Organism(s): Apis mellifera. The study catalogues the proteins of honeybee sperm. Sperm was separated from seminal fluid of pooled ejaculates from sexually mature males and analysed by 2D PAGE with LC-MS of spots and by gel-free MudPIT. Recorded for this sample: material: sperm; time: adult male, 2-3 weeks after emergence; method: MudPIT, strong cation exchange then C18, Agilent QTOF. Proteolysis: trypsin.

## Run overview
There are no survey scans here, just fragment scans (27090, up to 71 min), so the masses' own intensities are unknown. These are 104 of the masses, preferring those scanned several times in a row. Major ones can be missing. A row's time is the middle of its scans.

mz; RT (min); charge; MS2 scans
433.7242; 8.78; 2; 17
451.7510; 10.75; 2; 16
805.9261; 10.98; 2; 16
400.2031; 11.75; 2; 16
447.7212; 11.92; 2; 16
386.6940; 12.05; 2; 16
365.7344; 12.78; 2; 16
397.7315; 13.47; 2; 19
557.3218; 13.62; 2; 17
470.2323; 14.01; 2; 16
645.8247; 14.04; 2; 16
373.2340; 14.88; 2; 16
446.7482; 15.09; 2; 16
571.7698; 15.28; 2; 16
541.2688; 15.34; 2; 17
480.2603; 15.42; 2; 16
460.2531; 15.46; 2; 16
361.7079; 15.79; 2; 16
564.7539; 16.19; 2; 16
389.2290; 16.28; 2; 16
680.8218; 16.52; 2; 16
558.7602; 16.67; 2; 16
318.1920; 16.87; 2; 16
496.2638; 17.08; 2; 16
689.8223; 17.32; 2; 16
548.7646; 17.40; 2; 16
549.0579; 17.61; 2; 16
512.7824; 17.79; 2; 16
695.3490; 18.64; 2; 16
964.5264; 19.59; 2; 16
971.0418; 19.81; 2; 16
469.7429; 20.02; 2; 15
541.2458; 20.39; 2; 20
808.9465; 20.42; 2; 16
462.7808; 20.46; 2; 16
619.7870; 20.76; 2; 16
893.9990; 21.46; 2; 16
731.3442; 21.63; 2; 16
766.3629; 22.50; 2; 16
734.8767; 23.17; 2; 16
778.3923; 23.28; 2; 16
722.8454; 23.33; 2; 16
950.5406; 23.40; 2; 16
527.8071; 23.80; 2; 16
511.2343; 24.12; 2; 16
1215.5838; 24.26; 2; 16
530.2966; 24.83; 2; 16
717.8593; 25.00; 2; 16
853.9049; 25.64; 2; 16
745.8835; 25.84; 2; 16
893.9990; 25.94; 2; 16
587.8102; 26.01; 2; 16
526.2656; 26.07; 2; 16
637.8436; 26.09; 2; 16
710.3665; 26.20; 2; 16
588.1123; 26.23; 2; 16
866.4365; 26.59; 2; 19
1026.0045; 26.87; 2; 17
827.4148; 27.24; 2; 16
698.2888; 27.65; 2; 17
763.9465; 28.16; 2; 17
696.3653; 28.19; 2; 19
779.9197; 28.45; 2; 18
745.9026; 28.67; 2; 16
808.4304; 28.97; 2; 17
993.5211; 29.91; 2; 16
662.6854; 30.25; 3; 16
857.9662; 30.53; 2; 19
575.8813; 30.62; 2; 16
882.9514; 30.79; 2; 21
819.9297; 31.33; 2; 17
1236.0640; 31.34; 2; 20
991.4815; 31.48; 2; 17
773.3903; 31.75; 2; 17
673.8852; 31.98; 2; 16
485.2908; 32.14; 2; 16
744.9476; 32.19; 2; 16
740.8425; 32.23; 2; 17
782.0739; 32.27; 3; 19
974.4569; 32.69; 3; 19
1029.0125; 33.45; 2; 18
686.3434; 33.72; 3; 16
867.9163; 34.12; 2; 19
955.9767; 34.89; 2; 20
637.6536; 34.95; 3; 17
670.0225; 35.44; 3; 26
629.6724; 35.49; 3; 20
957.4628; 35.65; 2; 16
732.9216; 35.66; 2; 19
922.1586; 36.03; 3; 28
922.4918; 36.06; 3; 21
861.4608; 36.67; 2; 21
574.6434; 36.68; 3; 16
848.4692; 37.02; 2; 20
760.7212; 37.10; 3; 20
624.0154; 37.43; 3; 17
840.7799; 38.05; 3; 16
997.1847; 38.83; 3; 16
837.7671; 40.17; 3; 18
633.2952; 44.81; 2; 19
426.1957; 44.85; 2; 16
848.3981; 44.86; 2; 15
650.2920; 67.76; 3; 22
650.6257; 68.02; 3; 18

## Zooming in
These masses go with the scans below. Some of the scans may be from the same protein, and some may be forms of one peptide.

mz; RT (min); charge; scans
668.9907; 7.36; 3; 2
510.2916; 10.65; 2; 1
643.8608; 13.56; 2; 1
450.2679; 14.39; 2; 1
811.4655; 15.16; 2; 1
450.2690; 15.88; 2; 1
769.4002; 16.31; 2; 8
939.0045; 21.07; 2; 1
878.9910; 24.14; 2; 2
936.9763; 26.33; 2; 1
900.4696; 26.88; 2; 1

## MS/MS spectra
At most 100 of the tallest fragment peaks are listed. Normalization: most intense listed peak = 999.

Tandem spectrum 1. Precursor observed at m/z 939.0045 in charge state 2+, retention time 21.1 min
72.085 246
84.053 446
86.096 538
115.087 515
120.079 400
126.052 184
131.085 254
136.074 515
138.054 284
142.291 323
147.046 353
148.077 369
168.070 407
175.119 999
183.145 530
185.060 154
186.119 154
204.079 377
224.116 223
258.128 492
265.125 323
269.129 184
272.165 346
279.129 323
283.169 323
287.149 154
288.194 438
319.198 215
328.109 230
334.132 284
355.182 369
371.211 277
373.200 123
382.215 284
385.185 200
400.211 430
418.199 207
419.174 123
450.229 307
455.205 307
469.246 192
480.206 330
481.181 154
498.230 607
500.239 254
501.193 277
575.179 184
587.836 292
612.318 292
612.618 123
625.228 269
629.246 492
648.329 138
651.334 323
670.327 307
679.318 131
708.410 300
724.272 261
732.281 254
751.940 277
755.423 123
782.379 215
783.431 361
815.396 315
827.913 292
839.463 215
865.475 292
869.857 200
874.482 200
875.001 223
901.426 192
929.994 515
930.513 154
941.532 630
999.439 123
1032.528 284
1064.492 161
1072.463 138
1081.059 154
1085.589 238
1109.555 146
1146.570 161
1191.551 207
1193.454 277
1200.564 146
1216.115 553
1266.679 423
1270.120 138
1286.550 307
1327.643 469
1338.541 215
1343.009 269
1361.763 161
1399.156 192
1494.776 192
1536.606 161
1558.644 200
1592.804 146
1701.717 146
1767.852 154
ID: ERPDIPIDTDNIIIPR
Estimated confidence: 80%
Runners-up: -
Protein: Titin-like (LOC107964791, A0A7M7SPD7), if the peptide is right
Assigned peaks:
86.096  immonium L/I
175.119  y1
269.129  b2-NH3
272.165  y2
480.206  b4-H2O
481.181  b4-NH3
498.230  b4
708.410  y6-NH3
865.475  y15-H2O++
874.482  y15++
929.994  precursor-H2O++
930.513  precursor-NH3++
941.532  y8
1266.679  y11
1361.763  y12-H2O
1494.776  y13

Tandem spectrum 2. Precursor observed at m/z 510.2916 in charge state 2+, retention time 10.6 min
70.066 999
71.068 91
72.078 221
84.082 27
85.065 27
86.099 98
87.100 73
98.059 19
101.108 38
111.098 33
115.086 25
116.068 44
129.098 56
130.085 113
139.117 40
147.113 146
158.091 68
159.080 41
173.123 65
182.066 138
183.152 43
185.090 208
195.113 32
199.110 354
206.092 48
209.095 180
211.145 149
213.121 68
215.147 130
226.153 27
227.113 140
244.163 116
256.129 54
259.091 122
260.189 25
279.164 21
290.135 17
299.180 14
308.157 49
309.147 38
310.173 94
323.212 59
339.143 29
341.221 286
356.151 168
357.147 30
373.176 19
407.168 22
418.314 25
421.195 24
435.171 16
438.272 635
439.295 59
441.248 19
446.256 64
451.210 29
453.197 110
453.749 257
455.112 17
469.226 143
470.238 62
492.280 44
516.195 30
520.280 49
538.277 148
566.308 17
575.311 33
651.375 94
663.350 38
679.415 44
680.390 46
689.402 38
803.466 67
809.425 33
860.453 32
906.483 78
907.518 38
ID: IPEEIPPPK
Estimated confidence: 99%
Runners-up: -
Protein: Titin-like (LOC107964791, A0A7M7SPD7)
Assigned peaks:
70.066  immonium P
71.068  immonium P M+1
84.082  immonium K-NH3
86.099  immonium L/I
101.108  immonium K
129.098  y1-H2O
130.085  y1-NH3
147.113  y1
183.152  a2
195.113  int. PP
211.145  b2
226.153  y2-H2O
244.163  y2
259.091  int. EE
341.221  y3
438.272  y4
451.210  b4-H2O
453.749  y8++
469.226  b4
663.350  y6-NH3
680.390  y6
809.425  y7
906.483  y8

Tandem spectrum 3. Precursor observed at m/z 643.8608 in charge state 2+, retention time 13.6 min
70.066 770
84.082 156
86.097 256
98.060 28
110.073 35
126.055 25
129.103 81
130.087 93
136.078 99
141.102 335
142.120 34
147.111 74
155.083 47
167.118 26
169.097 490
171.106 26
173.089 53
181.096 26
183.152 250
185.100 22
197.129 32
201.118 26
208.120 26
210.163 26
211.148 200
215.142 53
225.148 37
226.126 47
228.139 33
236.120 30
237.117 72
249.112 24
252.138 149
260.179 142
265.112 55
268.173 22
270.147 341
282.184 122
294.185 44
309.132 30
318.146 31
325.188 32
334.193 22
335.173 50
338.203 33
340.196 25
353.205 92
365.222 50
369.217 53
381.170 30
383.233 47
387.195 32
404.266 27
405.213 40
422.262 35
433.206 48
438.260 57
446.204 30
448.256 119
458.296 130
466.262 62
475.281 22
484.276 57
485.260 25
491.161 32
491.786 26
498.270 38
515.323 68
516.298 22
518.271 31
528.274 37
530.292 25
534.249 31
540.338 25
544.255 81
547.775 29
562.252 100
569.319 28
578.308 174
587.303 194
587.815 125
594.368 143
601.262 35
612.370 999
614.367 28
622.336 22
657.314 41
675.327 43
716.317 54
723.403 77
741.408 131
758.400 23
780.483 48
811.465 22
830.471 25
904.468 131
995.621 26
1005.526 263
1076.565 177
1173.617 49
ID: LPATYEPGPTLK
Estimated confidence: 90%
Runners-up: -
Protein: Titin-like (LOC107964791, A0A7M7SPD7)
Assigned peaks:
70.066  immonium P
84.082  immonium K-NH3
86.097  immonium L/I
129.103  y1-H2O
130.087  y1-NH3
136.078  immonium Y
141.102  int. PA-CO
147.111  y1
155.083  int. PG
169.097  int. PA
173.089  int. AT
183.152  a2
197.129  int. TL-H2O
211.148  b2
215.142  int. TL
252.138  int. PGP
270.147  int. PAT
282.184  b3
365.222  b4-H2O
369.217  int. GPTL
381.170  int. EPGP
383.233  b4
433.206  int. PATY
458.296  y4
466.262  int. PGPTL
515.323  y5
528.274  b5-H2O
530.292  y10-NH3++
562.252  int. PATYE
578.308  y11-H2O++
587.303  y11++
594.368  y6-H2O
612.370  y6
657.314  b6-H2O
675.327  b6
723.403  y7-H2O
741.408  y7
904.468  y8
1005.526  y9
1076.565  y10
1173.617  y11

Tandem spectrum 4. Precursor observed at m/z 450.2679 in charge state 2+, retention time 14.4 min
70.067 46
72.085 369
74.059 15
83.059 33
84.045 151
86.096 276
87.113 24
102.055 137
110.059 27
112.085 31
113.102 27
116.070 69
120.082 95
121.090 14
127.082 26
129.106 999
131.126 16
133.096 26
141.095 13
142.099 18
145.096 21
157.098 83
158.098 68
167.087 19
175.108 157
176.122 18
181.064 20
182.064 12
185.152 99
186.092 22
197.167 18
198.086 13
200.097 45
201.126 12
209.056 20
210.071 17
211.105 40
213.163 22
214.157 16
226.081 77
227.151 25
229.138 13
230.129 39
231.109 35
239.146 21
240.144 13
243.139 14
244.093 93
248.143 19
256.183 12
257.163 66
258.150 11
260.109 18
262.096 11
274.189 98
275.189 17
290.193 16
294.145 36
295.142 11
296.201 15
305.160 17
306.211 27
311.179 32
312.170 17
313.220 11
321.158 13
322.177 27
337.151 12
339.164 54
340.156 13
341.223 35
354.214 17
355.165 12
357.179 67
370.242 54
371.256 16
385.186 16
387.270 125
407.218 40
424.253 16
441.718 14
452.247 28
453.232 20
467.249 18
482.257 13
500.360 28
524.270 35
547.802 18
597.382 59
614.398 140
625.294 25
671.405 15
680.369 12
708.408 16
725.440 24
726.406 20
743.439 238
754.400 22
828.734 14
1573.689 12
ID: GVENLLVR
Estimated confidence: 99%
Runners-up: -
Protein: Tektin (413948, A0A7M7GLB4)
Assigned peaks:
84.045  immonium E-H2O
86.096  immonium L/I
102.055  immonium E
112.085  immonium R-NH3
129.106  a2
157.098  b2
158.098  y1-NH3
213.163  int. LV
226.081  int. EN-H2O
244.093  int. EN
256.183  y2-H2O
257.163  y2-NH3
258.150  a3
274.189  y2
275.189  y2 M+1
339.164  int. ENL-H2O
341.223  int. NLL
357.179  int. ENL
370.242  y3-NH3
387.270  y3
500.360  y4
597.382  y5-NH3
614.398  y5
708.408  b7-NH3
725.440  b7
726.406  y6-NH3
743.439  y6

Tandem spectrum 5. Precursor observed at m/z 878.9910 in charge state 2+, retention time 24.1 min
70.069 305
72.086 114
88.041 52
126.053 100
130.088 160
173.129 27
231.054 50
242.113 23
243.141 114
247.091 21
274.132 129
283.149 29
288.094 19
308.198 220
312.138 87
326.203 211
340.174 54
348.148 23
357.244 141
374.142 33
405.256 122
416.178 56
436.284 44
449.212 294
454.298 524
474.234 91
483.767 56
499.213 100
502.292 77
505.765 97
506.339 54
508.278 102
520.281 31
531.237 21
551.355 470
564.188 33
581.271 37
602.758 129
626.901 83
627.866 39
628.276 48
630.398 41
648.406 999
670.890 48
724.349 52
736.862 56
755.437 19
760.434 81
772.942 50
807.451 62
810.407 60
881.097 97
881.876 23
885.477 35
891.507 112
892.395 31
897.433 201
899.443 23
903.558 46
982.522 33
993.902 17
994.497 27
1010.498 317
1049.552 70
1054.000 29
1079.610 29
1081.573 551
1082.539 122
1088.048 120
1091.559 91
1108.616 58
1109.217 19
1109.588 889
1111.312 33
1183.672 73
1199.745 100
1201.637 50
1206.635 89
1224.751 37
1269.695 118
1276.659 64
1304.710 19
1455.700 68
ID: (+42.01)-MNNRPLELVPPPPLK
Estimated confidence: 99%
Runners-up: -
Protein: Tektin (413948, A0A7M7GLB4)
Assigned peaks:
130.088  y1-NH3
288.094  b2
308.198  int. PPL
357.244  y3
374.142  a3
405.256  int. PPPL
436.284  y4-H2O
449.212  b7++
454.298  y4
505.765  b8++
551.355  y5
648.406  y6
897.433  b7
982.522  a8
1010.498  b8
1081.573  a9
1091.559  b9-H2O
1109.588  b9
1199.745  y11
1206.635  b10

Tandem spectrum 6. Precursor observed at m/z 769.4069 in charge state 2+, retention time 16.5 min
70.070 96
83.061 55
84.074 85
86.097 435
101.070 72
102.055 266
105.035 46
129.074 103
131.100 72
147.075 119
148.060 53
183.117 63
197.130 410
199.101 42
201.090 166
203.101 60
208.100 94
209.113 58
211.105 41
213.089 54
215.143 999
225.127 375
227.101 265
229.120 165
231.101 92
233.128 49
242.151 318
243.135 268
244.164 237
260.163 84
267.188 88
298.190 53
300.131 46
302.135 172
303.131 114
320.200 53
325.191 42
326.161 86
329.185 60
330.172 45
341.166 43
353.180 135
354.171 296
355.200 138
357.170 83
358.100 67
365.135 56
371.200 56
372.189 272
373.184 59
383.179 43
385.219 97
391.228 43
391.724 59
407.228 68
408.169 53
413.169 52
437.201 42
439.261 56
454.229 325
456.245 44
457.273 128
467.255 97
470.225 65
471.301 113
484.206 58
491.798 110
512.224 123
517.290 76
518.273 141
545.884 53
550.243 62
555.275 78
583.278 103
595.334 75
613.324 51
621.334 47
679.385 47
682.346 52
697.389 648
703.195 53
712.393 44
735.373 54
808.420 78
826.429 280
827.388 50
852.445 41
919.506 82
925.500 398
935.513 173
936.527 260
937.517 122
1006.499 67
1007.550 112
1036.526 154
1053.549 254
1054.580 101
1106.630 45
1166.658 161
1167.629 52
ID: EIEIQVEPEVQPK
Estimated confidence: 99%
Runners-up: -
Protein: Titin-like (LOC107964791, A0A7M7SPD7)
Assigned peaks:
86.097  immonium L/I
101.070  immonium Q
102.055  a1
211.105  int. VE-H2O
215.143  a2
225.127  b2-H2O
227.101  int. EP
229.120  int. VE
242.151  int. IQ
243.135  b2
244.164  y2
325.191  int. VQP
353.180  int. EIQ-H2O
354.171  b3-H2O
355.200  y3-NH3
371.200  int. EIQ
372.189  b3
454.229  int. QVEP
467.255  b4-H2O
471.301  y4
518.273  y9-H2O++
613.324  b5
679.385  y6-H2O
697.389  y6
712.393  b6
808.420  y7-H2O
826.429  y7
925.500  y8
1036.526  y9-NH3
1053.549  y9
1166.658  y10

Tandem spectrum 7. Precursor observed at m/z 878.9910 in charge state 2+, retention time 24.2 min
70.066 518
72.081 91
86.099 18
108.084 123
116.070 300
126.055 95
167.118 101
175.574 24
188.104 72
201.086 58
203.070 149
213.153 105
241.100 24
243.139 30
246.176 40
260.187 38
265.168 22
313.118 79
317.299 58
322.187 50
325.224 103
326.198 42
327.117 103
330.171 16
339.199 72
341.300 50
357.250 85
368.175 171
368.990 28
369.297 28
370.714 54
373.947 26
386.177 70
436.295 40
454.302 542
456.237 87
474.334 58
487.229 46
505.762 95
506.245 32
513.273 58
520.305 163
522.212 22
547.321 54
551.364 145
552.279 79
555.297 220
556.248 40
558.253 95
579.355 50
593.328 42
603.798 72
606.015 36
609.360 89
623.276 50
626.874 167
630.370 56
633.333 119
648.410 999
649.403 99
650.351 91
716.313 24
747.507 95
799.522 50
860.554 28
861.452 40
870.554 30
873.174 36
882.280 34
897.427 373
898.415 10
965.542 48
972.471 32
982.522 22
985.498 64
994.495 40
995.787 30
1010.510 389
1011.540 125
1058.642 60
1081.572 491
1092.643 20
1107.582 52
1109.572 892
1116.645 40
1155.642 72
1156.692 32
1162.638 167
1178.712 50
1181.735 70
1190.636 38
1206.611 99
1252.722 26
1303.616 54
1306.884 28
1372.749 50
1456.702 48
The same precursor as scan 5 and at about the same time. Shared peaks include scan 5's b8, b8++, b9, b10, y3, y4, y5 and y6.
ID: (+42.01)-MNNRPLELVPPPPLK
Estimated confidence: 99%
Runners-up: -
Protein: Tektin (413948, A0A7M7GLB4)
Assigned peaks:
70.066  immonium P
72.081  immonium V
86.099  immonium L/I
243.139  int. LE
260.187  y2
357.250  y3
436.295  y4-H2O
454.302  y4
505.762  b8++
551.364  y5
555.297  b9++
558.253  b4
603.798  b10++
648.410  y6
649.403  y6 M+1
860.554  y8
897.427  b7
982.522  a8
1010.510  b8
1081.572  a9
1109.572  b9
1181.735  y11-H2O
1206.611  b10

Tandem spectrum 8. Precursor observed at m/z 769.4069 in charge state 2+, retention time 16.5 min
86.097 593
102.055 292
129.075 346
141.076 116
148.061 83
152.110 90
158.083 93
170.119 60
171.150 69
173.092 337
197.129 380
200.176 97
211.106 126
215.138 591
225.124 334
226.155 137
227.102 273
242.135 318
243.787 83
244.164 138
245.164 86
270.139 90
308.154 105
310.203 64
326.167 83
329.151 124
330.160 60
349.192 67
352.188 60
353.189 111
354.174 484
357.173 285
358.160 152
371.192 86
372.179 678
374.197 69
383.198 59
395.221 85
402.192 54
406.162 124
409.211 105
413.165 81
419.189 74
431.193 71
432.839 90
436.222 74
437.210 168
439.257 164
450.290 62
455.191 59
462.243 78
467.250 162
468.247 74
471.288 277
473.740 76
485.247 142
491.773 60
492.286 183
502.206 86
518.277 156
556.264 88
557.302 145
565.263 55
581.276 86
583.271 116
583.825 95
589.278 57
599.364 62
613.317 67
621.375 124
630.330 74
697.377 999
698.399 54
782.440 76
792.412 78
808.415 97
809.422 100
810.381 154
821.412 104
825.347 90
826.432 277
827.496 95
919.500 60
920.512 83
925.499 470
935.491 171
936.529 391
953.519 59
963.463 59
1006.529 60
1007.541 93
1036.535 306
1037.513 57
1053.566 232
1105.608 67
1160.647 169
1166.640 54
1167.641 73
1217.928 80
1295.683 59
Same precursor as scan 6 and at about the same time. Recurring here: that scan's b3, b5, y2, y6, y7, y8 and y9.
ID: EIEIQVEPEVQPK
Estimated confidence: 99%
Runners-up: -
Protein: Titin-like (LOC107964791, A0A7M7SPD7)
Assigned peaks:
86.097  immonium L/I
102.055  a1
215.138  a2
225.124  b2-H2O
226.155  y2-H2O
227.102  int. EP
244.164  y2
326.167  int. VEP
349.192  y6++
354.174  b3-H2O
357.173  int. QVE
371.192  int. EIQ
372.179  b3
467.250  b4-H2O
468.247  b4-H2O M+1
471.288  y4
485.247  b4
518.277  y9-H2O++
583.825  y10++
613.317  b5
697.377  y6
808.415  y7-H2O
809.422  y7-NH3
826.432  y7
925.499  y8
1036.535  y9-NH3
1053.566  y9
1166.640  b10
1167.641  b10 M+1
1295.683  y11

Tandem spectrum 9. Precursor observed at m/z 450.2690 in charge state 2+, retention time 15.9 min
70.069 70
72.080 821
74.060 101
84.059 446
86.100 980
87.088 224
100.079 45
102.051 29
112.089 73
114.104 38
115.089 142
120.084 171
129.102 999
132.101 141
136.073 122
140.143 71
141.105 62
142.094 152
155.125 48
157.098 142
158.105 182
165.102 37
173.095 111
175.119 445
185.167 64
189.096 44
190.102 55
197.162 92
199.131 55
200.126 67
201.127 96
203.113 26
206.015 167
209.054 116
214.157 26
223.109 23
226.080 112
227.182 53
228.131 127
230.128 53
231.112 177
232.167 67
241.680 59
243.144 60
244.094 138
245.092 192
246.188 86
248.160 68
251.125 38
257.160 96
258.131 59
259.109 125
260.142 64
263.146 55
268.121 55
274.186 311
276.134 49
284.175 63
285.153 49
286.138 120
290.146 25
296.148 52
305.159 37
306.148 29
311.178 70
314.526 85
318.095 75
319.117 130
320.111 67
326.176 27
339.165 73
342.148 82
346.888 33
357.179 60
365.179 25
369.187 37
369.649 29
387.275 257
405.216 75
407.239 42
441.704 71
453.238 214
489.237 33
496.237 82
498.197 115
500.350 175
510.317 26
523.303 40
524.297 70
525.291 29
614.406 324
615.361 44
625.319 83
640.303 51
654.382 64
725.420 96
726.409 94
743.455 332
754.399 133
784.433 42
Same precursor as scan 4. The peaks in common include scan 4's b2, y2, y3, y4, y5 and y6.
ID: GVENLLVR
Estimated confidence: 99%
Runners-up: -
Protein: Tektin (413948, A0A7M7GLB4)
Assigned peaks:
72.080  immonium V
112.089  immonium R-NH3
129.102  a2
157.098  b2
175.119  y1
257.160  y2-NH3
268.121  b3-H2O
274.186  y2
286.138  b3
339.165  int. ENL-H2O
357.179  int. ENL
387.275  y3
496.237  b5-NH3
500.350  y4
614.406  y5
725.420  b7
726.409  y6-NH3
743.455  y6

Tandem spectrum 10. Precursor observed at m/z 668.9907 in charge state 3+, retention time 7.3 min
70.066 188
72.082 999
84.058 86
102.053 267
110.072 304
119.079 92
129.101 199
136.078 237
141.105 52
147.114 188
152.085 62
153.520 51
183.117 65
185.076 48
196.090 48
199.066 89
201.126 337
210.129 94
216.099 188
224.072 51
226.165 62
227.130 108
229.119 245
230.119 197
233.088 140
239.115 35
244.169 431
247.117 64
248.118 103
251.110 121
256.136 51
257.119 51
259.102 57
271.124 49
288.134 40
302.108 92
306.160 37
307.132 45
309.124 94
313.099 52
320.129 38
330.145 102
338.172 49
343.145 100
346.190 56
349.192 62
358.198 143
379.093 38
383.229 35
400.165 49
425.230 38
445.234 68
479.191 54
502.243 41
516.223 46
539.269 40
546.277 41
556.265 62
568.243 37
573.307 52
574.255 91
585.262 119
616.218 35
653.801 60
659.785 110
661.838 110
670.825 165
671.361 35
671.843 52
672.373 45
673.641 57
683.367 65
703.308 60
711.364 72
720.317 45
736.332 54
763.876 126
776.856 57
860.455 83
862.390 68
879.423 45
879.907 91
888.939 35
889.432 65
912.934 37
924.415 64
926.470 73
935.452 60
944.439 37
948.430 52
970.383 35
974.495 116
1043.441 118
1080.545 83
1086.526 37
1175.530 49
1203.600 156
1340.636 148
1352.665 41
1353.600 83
ID: VEYSSVHTQNTSVQSNPK
Estimated confidence: 99%
Runners-up: -
Protein: Titin-like (LOC107964791, A0A7M7SPD7)
Assigned peaks:
70.066  immonium P
72.082  immonium V
102.053  immonium E
110.072  immonium H
129.101  y1-H2O
136.078  immonium Y
147.114  y1
201.126  a2
216.099  int. NT
227.130  y2-NH3
229.119  b2
239.115  int. HT
244.169  y2
330.145  int. QSN
358.198  y3
445.234  y4
516.223  b9++
556.265  y5-NH3
573.307  y5
661.838  y12-H2O++
670.825  y12++
672.373  y6
711.364  y13-H2O++
763.876  y14++
860.455  y8
879.907  y16-H2O++
888.939  y16++
889.432  y16++ M+1
944.439  y17-H2O++
974.495  y9
1203.600  y11
1340.636  y12

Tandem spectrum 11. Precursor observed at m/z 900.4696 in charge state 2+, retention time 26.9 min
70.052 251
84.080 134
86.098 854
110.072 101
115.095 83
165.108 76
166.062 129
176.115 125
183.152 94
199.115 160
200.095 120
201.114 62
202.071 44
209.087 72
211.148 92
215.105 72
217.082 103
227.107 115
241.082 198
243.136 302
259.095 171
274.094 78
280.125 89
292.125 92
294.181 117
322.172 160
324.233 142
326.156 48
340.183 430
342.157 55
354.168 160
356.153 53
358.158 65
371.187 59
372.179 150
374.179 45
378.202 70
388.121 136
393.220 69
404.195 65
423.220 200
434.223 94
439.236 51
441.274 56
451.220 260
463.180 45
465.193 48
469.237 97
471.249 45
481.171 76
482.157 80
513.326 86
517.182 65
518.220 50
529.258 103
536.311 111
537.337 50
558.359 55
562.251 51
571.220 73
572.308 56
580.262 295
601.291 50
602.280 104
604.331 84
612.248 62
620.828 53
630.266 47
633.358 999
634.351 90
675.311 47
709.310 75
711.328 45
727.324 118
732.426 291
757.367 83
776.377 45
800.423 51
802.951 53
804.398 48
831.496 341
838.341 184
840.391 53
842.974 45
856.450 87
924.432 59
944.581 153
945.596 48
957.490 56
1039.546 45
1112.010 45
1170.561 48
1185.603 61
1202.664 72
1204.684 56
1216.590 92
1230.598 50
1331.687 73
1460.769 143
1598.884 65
ID: EPIEEEEIVVPLEFK
Estimated confidence: 99%
Runners-up: -
Protein: Titin-like (LOC107964791, A0A7M7SPD7)
Assigned peaks:
84.080  immonium K-NH3
86.098  immonium L/I
183.152  int. PI-CO
199.115  a2
209.087  b2-H2O
211.148  int. PI
227.107  b2
241.082  int. EE-H2O
243.136  int. IE
259.095  int. EE
294.181  y2
322.172  b3-H2O
340.183  b3
354.168  int. IEE-H2O
372.179  int. IEE
423.220  y3
441.274  int. EIVV
451.220  b4-H2O
469.237  b4
471.249  int. EEIV
517.182  int. EEEE
536.311  y4
537.337  y9++
580.262  b5-H2O
633.358  y5
634.351  y5 M+1
709.310  b6-H2O
727.324  b6
732.426  y6
831.496  y7
838.341  b7-H2O
944.581  y8
945.596  y8 M+1
1185.603  y10-NH3
1202.664  y10
1331.687  y11
1460.769  y12

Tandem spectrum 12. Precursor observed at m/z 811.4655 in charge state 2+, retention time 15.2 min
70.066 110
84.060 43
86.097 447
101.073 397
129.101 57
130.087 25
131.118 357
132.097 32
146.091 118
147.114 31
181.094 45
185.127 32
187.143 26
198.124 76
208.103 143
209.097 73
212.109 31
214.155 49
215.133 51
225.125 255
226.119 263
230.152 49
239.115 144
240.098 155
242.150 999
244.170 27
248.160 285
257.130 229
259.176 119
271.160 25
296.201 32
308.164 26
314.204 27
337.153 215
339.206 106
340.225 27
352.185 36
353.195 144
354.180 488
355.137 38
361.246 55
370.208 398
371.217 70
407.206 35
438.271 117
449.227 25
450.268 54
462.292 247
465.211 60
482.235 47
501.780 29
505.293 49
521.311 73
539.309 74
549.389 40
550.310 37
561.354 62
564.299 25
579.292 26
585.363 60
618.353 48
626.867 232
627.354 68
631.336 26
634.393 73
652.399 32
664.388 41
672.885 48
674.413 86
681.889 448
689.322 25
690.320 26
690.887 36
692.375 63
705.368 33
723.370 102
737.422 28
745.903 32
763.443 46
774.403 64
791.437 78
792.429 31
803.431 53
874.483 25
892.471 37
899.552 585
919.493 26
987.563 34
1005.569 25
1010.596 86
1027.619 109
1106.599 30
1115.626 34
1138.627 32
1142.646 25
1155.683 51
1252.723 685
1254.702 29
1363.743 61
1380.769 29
ID: LQQPQQPQLVTITK
Estimated confidence: 99%
Runners-up: -
Protein: Titin-like (LOC107964791, A0A7M7SPD7)
Assigned peaks:
70.066  immonium P
86.097  immonium L/I
101.073  immonium Q
129.101  y1-H2O
130.087  y1-NH3
147.114  y1
198.124  int. QP-CO
214.155  a2
225.125  b2-NH3
226.119  int. QP
230.152  y2-H2O
242.150  b2
248.160  y2
296.201  int. LVT-H2O
314.204  int. LVT
339.206  int. PQL
352.185  b3-H2O
354.180  int. QQP
361.246  y3
370.208  b3
371.217  b3 M+1
438.271  int. PQLV
450.268  y8++
462.292  y4
482.235  int. QQPQ
505.293  y9-H2O++
561.354  y5
579.292  int. PQQPQ
618.353  y11-NH3++
626.867  y11++
652.399  int. PQLVTI
681.889  y12-H2O++
690.887  y12++
692.375  int. PQQPQL
705.368  b6-H2O
723.370  b6
745.903  y13-H2O++
899.552  y8
1010.596  y9-NH3
1027.619  y9
1138.627  y10-NH3
1142.646  b10-H2O
1155.683  y10
1252.723  y11
1363.743  y12-NH3
1380.769  y12

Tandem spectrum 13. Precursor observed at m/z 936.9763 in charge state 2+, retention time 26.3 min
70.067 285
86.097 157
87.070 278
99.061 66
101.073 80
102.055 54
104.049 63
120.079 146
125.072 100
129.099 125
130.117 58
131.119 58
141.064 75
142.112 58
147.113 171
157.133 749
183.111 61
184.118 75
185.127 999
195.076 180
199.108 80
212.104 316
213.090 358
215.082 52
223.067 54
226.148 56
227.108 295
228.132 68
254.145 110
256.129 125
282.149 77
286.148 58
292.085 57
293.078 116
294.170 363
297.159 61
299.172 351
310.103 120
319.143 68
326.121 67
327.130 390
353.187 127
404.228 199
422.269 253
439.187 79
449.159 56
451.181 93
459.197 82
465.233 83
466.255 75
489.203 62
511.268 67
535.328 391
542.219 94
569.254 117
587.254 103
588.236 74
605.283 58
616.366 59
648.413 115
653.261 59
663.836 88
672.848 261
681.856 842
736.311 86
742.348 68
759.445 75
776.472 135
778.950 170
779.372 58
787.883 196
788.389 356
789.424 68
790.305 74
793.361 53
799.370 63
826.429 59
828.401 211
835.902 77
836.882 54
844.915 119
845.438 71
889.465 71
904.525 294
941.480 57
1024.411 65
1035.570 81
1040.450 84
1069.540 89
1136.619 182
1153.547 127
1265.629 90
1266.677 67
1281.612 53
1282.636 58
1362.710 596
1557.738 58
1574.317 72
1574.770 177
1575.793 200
ID: AINPDPETMQQLLQFK
Estimated confidence: 99%
Runners-up: -
Protein: Titin-like (LOC107964791, A0A7M7SPD7)
Assigned peaks:
70.067  immonium P
86.097  immonium L/I
101.073  immonium Q
102.055  immonium E
120.079  immonium F
129.099  y1-H2O
147.113  y1
157.133  a2
185.127  b2
212.104  int. NP
213.090  int. PD
228.132  int. IN
282.149  b3-NH3
294.170  y2
299.172  b3
327.130  int. NPD
404.228  y3-H2O
439.187  int. PDPE
459.197  int. PETM
511.268  b5
535.328  y4
587.254  int. PETMQ
648.413  y5
672.848  y11-H2O++
681.856  y11++
759.445  y6-NH3
776.472  y6
779.372  y13-NH3++
787.883  y13++
788.389  y13++ M+1
835.902  y14-H2O++
844.915  y14++
904.525  y7
1035.570  y8
1136.619  y9
1265.629  y10
1362.710  y11
1557.738  y13-NH3
1574.770  y13
1575.793  y13 M+1

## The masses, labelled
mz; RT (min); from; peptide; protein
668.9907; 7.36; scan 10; VEYSSVHTQNTSVQSNPK; Titin-like (A0A7M7SPD7)
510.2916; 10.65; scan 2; IPEEIPPPK; Titin-like (A0A7M7SPD7)
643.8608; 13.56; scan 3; LPATYEPGPTLK; Titin-like (A0A7M7SPD7)
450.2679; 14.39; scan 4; GVENLLVR; Tektin (A0A7M7GLB4)
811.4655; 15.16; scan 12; LQQPQQPQLVTITK; Titin-like (A0A7M7SPD7)
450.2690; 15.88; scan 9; GVENLLVR; Tektin (A0A7M7GLB4)
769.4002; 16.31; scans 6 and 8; EIEIQVEPEVQPK; Titin-like (A0A7M7SPD7)
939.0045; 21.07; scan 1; ERPDIPIDTDNIIIPR (uncertain); Titin-like (A0A7M7SPD7), if the peptide is right
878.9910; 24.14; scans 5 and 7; (+42.01)-MNNRPLELVPPPPLK; Tektin (A0A7M7GLB4)
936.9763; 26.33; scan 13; AINPDPETMQQLLQFK; Titin-like (A0A7M7SPD7)
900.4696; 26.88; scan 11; EPIEEEEIVVPLEFK; Titin-like (A0A7M7SPD7)

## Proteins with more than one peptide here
- Scans 2, 3, 6, 8, 10, 11, 12 and 13: 7 peptides of Titin-like (LOC107964791, A0A7M7SPD7). These scans cover residues 35-52, 859-880, 968-982, 1316-1345 and 1436-1447 of its 1574 residues. Scan 1 may belong here too.
- Scans 4, 5, 7 and 9: 2 peptides of Tektin (413948, A0A7M7GLB4). These scans cover residues 1-15 and 151-158 of its 408 residues.